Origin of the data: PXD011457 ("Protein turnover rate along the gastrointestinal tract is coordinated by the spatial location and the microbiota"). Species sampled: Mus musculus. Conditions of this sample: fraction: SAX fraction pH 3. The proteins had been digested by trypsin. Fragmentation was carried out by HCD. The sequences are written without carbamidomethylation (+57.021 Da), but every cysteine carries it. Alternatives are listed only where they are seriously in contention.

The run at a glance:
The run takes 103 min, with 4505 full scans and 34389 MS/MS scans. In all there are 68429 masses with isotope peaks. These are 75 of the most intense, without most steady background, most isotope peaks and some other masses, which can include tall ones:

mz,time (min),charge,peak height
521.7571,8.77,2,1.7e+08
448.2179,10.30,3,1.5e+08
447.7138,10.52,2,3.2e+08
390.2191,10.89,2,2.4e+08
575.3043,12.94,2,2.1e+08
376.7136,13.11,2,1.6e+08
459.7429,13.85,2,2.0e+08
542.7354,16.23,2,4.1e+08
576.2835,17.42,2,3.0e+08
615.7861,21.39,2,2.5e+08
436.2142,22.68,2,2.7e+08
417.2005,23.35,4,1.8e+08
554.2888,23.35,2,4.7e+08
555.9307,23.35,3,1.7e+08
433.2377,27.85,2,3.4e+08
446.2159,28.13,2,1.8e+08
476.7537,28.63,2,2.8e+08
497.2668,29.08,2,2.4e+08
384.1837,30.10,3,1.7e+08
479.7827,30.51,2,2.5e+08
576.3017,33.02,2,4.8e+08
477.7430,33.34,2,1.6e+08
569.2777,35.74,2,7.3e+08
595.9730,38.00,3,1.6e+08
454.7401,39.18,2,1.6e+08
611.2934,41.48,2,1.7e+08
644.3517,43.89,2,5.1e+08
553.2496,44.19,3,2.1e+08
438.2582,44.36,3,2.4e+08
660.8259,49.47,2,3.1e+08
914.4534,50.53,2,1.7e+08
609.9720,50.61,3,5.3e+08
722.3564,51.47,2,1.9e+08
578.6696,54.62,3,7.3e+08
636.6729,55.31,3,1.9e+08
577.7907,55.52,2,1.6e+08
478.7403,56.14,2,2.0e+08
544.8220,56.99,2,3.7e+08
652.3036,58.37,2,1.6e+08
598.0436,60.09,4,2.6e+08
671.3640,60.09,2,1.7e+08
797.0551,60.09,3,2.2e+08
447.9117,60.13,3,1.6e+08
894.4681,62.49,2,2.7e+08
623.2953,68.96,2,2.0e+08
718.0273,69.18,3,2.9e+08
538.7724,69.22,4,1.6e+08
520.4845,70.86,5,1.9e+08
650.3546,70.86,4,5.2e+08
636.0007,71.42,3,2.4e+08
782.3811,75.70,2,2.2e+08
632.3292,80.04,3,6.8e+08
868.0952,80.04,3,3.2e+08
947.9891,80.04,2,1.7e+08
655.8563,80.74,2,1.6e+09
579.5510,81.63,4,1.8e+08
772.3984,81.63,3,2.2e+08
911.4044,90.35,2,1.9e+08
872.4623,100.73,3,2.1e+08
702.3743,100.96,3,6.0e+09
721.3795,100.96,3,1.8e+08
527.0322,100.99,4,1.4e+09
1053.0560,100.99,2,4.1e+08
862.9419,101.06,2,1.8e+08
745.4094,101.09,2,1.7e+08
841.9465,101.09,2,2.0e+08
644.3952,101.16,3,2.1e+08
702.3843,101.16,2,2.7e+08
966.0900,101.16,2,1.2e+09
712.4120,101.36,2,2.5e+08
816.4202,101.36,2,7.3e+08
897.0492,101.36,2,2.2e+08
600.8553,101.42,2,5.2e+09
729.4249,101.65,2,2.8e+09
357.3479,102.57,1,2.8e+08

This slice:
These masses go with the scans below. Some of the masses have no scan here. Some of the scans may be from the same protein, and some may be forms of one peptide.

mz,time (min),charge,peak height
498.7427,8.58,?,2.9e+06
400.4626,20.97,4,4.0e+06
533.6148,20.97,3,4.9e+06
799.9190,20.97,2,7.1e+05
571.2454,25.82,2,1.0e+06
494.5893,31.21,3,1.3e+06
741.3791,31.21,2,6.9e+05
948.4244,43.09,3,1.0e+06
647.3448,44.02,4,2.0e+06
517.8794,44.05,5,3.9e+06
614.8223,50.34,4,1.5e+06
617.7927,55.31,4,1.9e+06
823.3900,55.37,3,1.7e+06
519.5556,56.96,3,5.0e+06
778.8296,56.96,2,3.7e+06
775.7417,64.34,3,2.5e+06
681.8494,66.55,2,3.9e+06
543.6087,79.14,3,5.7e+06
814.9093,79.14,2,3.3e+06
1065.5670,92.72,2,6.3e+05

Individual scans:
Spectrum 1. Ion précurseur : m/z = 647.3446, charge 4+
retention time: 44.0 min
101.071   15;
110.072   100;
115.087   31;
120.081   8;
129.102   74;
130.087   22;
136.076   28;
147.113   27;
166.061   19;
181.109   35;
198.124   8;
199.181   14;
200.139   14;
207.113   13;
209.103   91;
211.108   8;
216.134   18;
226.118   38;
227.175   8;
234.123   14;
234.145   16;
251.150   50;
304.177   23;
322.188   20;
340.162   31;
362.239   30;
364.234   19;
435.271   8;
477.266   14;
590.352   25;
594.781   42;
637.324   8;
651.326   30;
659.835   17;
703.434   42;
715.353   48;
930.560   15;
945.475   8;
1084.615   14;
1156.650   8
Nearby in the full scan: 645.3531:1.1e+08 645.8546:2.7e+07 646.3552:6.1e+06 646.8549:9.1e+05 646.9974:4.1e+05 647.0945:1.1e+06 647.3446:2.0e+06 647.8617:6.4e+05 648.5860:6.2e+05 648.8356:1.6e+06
Fragment assignments:
y1: 147.113
y3: 362.239
y4: 477.266
y5: 590.352
y6: 703.434
y8: 930.560
y10: 1156.650
b2: 251.150
b3: 364.234
b8: 945.475
b10^2: 594.781
b11^2: 651.326
b12^2: 715.353
y1-H2O: 129.102
y1-NH3: 130.087
internal QP-CO: 198.124
internal IL-CO: 199.181
internal SK: 216.134
internal QP: 226.118
internal IL: 227.175
immonium Q: 101.071
immonium H: 110.072
immonium Y: 136.076
ID: LHLHGYSHQDLQPQ[+0.9840]NILIDSKK with an M+1 precursor
Estimated probability: 70%
Alternatives: LHLHGYSHQDLQPQN[+0.9840]ILIDSKK with an M+1 precursor (confidence 15%); LHLHGYSHQDLQPQNILIDSKK with an M+2 precursor (confidence 5%)
Either deamidation, or the instrument picked a heavier isotope.
Source protein: 2-5A-dependent ribonuclease (Rnasel, Q05921)

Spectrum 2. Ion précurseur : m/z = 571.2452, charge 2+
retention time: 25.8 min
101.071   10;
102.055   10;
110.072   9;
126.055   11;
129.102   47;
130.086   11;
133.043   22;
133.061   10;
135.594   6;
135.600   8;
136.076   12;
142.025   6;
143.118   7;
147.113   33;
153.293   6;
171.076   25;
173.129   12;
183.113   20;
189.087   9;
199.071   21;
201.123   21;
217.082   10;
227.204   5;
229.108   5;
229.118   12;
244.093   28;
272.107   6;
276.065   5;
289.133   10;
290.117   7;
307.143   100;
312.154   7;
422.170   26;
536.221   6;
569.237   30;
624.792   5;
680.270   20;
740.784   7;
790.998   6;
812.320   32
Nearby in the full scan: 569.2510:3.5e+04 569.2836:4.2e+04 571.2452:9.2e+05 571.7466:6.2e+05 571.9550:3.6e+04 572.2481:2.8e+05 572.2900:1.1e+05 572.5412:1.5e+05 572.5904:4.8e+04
Fragment assignments:
y1: 147.113
y2: 307.143
y3: 422.170
y4: 569.237
y6: 812.320
b2: 217.082
y1-H2O: 129.102
y1-NH3: 130.086
y2-H2O: 289.133
y2-NH3: 290.117
y5-NH3: 680.270
b2-H2O: 199.071
b3-H2O: 312.154
a1: 102.055
a2: 189.087
internal SL-CO: 173.129
internal SL-H2O: 183.113
internal SL: 201.123
internal LD: 229.118
internal DQ: 244.093
internal DC: 276.065
immonium Q: 101.071
immonium C(cam): 133.043
ID: ESLDQFDCK
Estimated probability: 99%
Source protein: Exportin-5 (Xpo5, Q924C1)

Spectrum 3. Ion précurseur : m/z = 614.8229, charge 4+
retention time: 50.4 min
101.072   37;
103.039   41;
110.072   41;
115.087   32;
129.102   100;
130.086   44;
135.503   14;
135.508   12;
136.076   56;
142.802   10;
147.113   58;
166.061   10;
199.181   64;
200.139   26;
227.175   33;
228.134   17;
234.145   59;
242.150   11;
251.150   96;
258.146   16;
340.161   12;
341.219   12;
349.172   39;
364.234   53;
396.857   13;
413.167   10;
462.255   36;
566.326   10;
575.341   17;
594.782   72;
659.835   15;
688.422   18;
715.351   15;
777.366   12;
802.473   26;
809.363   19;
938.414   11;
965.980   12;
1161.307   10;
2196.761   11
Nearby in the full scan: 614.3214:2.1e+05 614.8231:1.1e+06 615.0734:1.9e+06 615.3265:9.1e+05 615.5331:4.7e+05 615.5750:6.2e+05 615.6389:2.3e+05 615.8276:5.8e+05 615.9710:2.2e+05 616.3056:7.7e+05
Fragment assignments:
y1: 147.113
y2: 234.145
y3: 349.172
y4: 462.255
y5: 575.341
y6: 688.422
y7: 802.473
b2: 251.150
b3: 364.234
b10^2: 594.782
b10^3: 396.857
b12^2: 715.351
y1-H2O: 129.102
y1-NH3: 130.086
internal IL-CO: 199.181
internal NI-CO: 200.139
internal IL: 227.175
internal NI: 228.134
internal LQ: 242.150
internal PQN: 340.161
internal NIL: 341.219
internal PQNIL: 566.326
immonium Q: 101.072
immonium H: 110.072
immonium Y: 136.076
ID: LHLHGYSHQDLQPQNILIDSK
Estimated probability: 99%
Source protein: 2-5A-dependent ribonuclease (Rnasel, Q05921)

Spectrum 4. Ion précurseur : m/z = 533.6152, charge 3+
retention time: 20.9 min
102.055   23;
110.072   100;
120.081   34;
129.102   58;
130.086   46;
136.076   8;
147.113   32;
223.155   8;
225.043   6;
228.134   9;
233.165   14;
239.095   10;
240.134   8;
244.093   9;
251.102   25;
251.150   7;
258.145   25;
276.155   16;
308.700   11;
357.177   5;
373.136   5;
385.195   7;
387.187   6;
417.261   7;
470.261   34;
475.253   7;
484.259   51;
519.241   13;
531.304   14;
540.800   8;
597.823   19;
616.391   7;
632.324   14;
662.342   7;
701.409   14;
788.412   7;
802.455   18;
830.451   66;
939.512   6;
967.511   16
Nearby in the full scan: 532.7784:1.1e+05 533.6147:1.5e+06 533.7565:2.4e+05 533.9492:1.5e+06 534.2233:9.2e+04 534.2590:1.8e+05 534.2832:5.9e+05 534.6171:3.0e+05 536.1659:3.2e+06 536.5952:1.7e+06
Fragment assignments:
y1: 147.113
y2: 276.155
y4: 519.241
y5: 632.324
y6^2: 385.195
b3: 417.261
b4: 531.304
b6: 701.409
b7: 830.451
b8: 967.511
b8^2: 484.259
b9^2: 540.800
b10^2: 597.823
b11^2: 662.342
y1-H2O: 129.102
y1-NH3: 130.086
y2-H2O: 258.145
y3-H2O: 387.187
b8-H2O^2: 475.253
a2: 233.165
a7: 802.455
a8: 939.512
internal HI-CO: 223.155
internal NI: 228.134
internal NE: 244.093
internal HI: 251.150
internal INE: 357.177
internal NEE: 373.136
immonium E: 102.055
immonium H: 110.072
immonium F: 120.081
ID: FIRNIGEHINEEK
Estimated probability: 99%
Source protein: 2-5A-dependent ribonuclease (Rnasel, Q05921)

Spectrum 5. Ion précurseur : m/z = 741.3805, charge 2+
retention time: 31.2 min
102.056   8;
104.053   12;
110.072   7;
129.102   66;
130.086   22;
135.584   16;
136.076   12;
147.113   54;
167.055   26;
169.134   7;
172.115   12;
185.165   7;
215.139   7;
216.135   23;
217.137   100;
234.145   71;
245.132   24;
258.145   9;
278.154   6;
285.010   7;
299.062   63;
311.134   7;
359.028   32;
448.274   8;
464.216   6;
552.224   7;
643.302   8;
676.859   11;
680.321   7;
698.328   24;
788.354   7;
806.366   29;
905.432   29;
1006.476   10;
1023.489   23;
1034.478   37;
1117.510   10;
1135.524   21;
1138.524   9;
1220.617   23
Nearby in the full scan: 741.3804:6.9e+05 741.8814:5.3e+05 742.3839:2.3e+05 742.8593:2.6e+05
Fragment assignments:
y1: 147.113
y2: 234.145
y4: 448.274
y11^2: 676.859
b5: 643.302
b6: 806.366
b7: 905.432
b8: 1034.478
b9: 1135.524
y1-H2O: 129.102
y1-NH3: 130.086
y2-H2O: 216.135
b6-H2O: 788.354
b9-H2O: 1117.510
a1: 102.056
a2: 215.139
a8: 1006.476
immonium Y: 136.076
ID: EIRDEYVETLSK
Estimated probability: 99%
Source protein: Vacuolar protein sorting-associated protein 52 homolog (Vps52, Q8C754)

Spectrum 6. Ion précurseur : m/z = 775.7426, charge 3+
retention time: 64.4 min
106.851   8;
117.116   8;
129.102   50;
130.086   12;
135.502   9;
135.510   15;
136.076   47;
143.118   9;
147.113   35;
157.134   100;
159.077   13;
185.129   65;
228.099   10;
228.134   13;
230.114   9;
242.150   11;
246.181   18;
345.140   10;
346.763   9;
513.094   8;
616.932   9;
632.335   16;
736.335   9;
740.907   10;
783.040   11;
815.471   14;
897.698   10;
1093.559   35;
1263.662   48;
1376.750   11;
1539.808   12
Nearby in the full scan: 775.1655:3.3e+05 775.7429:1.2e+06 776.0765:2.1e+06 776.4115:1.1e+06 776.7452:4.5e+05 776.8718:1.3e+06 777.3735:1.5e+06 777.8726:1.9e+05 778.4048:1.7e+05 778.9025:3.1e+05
Fragment assignments:
y1: 147.113
y2: 246.181
y7: 815.471
y9: 1093.559
y11: 1263.662
y11^2: 632.335
y12: 1376.750
y13: 1539.808
b2: 185.129
b3: 242.150
y1-H2O: 129.102
y1-NH3: 130.086
a2: 157.134
internal GT: 159.077
internal GAV: 228.134
internal AGT: 230.114
internal SEGA: 345.140
immonium Y: 136.076
ID: IAGTSEGAVYLGIYDNREVAVK
Estimated probability: 90%
Source protein: 2-5A-dependent ribonuclease (Rnasel, Q05921)

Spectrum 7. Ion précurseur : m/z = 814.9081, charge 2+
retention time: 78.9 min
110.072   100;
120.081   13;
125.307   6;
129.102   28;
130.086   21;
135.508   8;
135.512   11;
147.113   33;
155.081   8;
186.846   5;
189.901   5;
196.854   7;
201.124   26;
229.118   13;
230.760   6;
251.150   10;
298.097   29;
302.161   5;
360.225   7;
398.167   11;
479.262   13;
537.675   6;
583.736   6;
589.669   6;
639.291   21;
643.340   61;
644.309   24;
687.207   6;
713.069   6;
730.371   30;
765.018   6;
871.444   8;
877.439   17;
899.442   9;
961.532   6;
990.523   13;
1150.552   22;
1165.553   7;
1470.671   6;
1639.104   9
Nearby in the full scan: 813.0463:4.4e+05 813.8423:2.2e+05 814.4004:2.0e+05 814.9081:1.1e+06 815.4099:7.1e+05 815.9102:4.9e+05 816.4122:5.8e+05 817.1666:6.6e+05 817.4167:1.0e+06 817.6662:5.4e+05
Fragment assignments:
y1: 147.113
y3: 360.225
y6: 643.340
y7: 730.371
y8: 877.439
y9: 990.523
y10: 1150.552
y11^2: 644.309
b2: 229.118
b4: 479.262
b5: 639.291
b7: 899.442
y1-H2O: 129.102
y1-NH3: 130.086
a2: 201.124
a7: 871.444
internal PG: 155.081
internal IH: 251.150
internal HC: 298.097
internal PGEN: 398.167
immonium H: 110.072
immonium F: 120.081
ID: DLIHCLFSPGENVK
Estimated probability: 99%
Source protein: 2-5A-dependent ribonuclease (Rnasel, Q05921)

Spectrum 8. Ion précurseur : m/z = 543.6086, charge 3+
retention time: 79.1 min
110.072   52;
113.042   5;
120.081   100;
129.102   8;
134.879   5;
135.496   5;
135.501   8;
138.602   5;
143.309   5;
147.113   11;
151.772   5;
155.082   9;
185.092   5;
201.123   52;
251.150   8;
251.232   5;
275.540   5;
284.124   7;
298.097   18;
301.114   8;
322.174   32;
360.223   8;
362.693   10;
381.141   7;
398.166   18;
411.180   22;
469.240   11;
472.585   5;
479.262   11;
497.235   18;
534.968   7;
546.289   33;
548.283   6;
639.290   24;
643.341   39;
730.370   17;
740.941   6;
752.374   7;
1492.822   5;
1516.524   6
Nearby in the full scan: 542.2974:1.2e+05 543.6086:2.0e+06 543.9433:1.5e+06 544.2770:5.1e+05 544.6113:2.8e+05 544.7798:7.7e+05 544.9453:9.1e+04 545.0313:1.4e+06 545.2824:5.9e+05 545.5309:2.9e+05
Same neutral mass as scan 7, in a different charge state and at about the same time. Recurring here: that scan's b4, b5, y1, y3, y6 and y7.
Fragment assignments:
y1: 147.113
y3: 360.223
y5: 546.289
y6: 643.341
y6^2: 322.174
y7: 730.370
b4: 479.262
b5: 639.290
b6: 752.374
y1-H2O: 129.102
a2: 201.123
internal PG: 155.082
internal SP: 185.092
internal IH: 251.150
internal PGE: 284.124
internal HC: 298.097
internal GEN: 301.114
internal PGEN: 398.166
internal IHC: 411.180
internal PGENV: 497.235
immonium H: 110.072
immonium F: 120.081
ID: DLIHCLFSPGENVK
Estimated probability: 99%
Source protein: 2-5A-dependent ribonuclease (Rnasel, Q05921)

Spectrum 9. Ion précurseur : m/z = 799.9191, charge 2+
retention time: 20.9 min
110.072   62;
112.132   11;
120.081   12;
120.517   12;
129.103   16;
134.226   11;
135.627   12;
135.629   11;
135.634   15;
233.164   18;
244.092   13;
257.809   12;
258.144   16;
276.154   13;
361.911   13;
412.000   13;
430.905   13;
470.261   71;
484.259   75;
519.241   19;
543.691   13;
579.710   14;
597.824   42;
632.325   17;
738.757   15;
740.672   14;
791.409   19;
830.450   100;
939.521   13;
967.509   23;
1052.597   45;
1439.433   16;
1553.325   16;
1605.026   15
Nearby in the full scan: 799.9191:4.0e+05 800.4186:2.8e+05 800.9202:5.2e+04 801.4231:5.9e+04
The same neutral mass as scan 4, at another charge and at about the same time. Shared peaks include that scan's b7, b8, b8^2, b10^2, y2, y4 and y5.
Fragment assignments:
y2: 276.154
y4: 519.241
y5: 632.325
b7: 830.450
b8: 967.509
b8^2: 484.259
b10^2: 597.824
y1-H2O: 129.103
y2-H2O: 258.144
a2: 233.164
a8: 939.521
prec-NH3^2: 791.409
internal NE: 244.092
immonium H: 110.072
immonium F: 120.081
ID: FIRNIGEHINEEK
Estimated probability: 90%
Source protein: 2-5A-dependent ribonuclease (Rnasel, Q05921)

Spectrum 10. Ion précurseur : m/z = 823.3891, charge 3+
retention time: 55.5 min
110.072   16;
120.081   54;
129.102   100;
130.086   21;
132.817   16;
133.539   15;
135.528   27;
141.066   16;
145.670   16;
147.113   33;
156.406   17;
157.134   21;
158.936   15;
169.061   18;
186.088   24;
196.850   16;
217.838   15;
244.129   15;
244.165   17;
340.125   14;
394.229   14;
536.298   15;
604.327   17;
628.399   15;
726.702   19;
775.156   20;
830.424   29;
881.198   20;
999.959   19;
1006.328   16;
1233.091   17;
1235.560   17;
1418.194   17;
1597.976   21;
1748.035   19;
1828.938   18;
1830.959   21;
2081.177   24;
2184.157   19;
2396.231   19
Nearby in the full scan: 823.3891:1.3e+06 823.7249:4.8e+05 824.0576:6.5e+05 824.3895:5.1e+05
Fragment assignments:
y1: 147.113
y5: 604.327
y7: 830.424
y16^2: 999.959
b2: 186.088
y1-H2O: 129.102
y1-NH3: 130.086
b2-NH3: 169.061
b4-NH3: 340.125
immonium F: 120.081
ID: ANNGICFLRFDDTNPEKEEAK
Estimated probability: 90%
Source protein: Glutamine--tRNA ligase (Qars1, Q8BML9)

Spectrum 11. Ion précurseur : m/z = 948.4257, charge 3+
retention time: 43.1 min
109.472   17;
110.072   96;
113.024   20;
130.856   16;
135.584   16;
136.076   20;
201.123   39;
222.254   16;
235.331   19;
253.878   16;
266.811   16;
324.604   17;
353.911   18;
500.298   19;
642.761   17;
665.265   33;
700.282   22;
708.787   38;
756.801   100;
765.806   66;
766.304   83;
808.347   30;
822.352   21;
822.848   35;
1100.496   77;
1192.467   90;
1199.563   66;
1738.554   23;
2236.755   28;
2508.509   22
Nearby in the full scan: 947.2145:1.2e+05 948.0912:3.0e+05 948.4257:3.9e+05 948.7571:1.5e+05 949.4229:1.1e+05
Fragment assignments:
y9: 1100.496
y10: 1199.563
b10: 1192.467
b11^2: 665.265
b12^2: 708.787
b13^2: 765.806
b14^2: 822.352
b12-NH3^2: 700.282
b13-H2O^2: 756.801
a2: 201.123
immonium H: 110.072
immonium Y: 136.076
b13^2 iso1: 766.304
b14^2 iso1: 822.848
ID: EVSCLRDCGDHSNLVAFYGREDDK with an M+1 precursor
Estimated probability: 90%
Source protein: 2-5A-dependent ribonuclease (Rnasel, Q05921)

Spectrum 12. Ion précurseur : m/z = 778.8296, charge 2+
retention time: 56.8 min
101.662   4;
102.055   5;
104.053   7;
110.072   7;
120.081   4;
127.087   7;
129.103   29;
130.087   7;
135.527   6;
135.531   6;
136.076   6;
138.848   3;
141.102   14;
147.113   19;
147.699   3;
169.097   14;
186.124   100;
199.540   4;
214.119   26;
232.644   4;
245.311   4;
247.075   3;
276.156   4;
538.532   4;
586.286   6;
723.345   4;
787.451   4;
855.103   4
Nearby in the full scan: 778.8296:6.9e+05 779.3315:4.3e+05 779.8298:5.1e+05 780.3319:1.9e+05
Fragment assignments:
y1: 147.113
y2: 276.156
y4: 586.286
y5: 723.345
b2: 214.119
y1-H2O: 129.103
y1-NH3: 130.087
a2: 186.124
internal MD: 247.075
immonium E: 102.055
immonium M: 104.053
immonium H: 110.072
immonium F: 120.081
immonium Y: 136.076
ID: NVMDEMNHFYEK
Estimated probability: 90%
Source protein: 2-5A-dependent ribonuclease (Rnasel, Q05921)

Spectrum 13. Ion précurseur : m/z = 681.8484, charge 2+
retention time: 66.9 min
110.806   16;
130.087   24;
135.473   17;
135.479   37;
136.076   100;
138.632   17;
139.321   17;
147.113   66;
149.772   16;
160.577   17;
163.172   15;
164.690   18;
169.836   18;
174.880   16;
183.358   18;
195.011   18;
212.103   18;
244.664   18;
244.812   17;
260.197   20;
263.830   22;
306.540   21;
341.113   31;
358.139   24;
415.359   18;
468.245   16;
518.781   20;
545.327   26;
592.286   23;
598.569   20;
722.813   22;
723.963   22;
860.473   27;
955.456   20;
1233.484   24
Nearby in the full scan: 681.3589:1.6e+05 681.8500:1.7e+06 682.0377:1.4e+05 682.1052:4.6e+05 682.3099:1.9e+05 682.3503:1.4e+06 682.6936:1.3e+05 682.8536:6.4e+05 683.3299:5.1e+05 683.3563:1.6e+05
Fragment assignments:
y1: 147.113
y2: 260.197
y5: 545.327
y8: 860.473
b2: 212.103
y1-NH3: 130.087
b3-NH3: 358.139
immonium Y: 136.076
ID: NPYQDTVGDLLK
Estimated probability: 90%
Source protein: 2-5A-dependent ribonuclease (Rnasel, Q05921)

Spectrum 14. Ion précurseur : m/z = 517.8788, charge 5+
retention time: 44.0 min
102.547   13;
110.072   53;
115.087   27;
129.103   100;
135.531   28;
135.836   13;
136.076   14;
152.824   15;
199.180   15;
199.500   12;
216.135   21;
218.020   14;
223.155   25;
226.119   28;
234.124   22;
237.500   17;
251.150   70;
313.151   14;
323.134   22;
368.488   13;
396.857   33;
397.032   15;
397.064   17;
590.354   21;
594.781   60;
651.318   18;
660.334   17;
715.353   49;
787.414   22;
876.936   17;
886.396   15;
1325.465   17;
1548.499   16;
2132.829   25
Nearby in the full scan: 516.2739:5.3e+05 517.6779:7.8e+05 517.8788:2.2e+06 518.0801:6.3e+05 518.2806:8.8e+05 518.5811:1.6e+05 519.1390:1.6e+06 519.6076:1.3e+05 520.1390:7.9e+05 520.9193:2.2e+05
Fragment assignments:
y5: 590.354
b2: 251.150
b10^2: 594.781
b10^3: 396.857
b11^2: 651.318
b12^2: 715.353
y1-H2O: 129.103
a2: 223.155
immonium H: 110.072
immonium Y: 136.076
ID: LHLHGYSHQDLQPQNILIDSKK with an M+1 precursor
Estimated probability: 60%
Source protein: 2-5A-dependent ribonuclease (Rnasel, Q05921), if the peptide is right

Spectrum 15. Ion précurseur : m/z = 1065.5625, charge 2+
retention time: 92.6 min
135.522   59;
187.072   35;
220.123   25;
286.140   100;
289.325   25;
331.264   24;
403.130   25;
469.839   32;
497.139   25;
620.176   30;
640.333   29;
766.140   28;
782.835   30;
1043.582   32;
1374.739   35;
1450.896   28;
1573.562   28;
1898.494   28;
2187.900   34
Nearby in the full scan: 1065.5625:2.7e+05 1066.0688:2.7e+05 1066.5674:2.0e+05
Fragment assignments:
y9: 1043.582
y12: 1374.739
b2: 187.072
b3: 286.140
ID: GEVAGQTLSLMEQLRGEALK
Estimated probability: 60%
Source protein: Glutamine--tRNA ligase (Qars1, Q8BML9), if the peptide is right

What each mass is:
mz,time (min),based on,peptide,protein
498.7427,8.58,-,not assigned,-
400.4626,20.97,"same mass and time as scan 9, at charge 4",FIRNIGEHINEEK,Rnasel
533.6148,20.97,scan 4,FIRNIGEHINEEK,Rnasel
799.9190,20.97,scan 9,FIRNIGEHINEEK,Rnasel
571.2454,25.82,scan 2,ESLDQFDCK,Xpo5
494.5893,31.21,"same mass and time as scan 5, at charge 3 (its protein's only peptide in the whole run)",EIRDEYVETLSK,Vps52 (rests on one peptide)
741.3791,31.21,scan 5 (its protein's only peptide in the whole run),EIRDEYVETLSK,Vps52 (rests on one peptide)
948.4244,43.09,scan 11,EVSCLRDCGDHSNLVAFYGREDDK with an M+1 precursor,Rnasel
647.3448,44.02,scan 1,LHLHGYSHQDLQPQ[+0.9840]NILIDSKK with an M+1 precursor (uncertain),Rnasel
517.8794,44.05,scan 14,LHLHGYSHQDLQPQNILIDSKK with an M+1 precursor (uncertain),"Rnasel, if the peptide is right"
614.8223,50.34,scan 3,LHLHGYSHQDLQPQNILIDSK,Rnasel
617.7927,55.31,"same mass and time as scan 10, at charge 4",ANNGICFLRFDDTNPEKEEAK,Qars1
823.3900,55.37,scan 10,ANNGICFLRFDDTNPEKEEAK,Qars1
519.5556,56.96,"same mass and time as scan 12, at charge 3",NVMDEMNHFYEK,Rnasel
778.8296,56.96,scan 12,NVMDEMNHFYEK,Rnasel
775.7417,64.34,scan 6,IAGTSEGAVYLGIYDNREVAVK,Rnasel
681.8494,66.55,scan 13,NPYQDTVGDLLK,Rnasel
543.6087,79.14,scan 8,DLIHCLFSPGENVK,Rnasel
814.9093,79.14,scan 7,DLIHCLFSPGENVK,Rnasel
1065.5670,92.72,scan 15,GEVAGQTLSLMEQLRGEALK (uncertain),"Qars1, if the peptide is right"

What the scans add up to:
- Scans 1, 3, 4, 6, 7, 8, 9, 11, 12 and 13: 8 peptides of 2-5A-dependent ribonuclease (Rnasel, Q05921). These scans cover residues 370-391, 403-426, 474-495, 559-572, 637-648 and 652-676 of its 735 residues. Scan 14 may belong here too.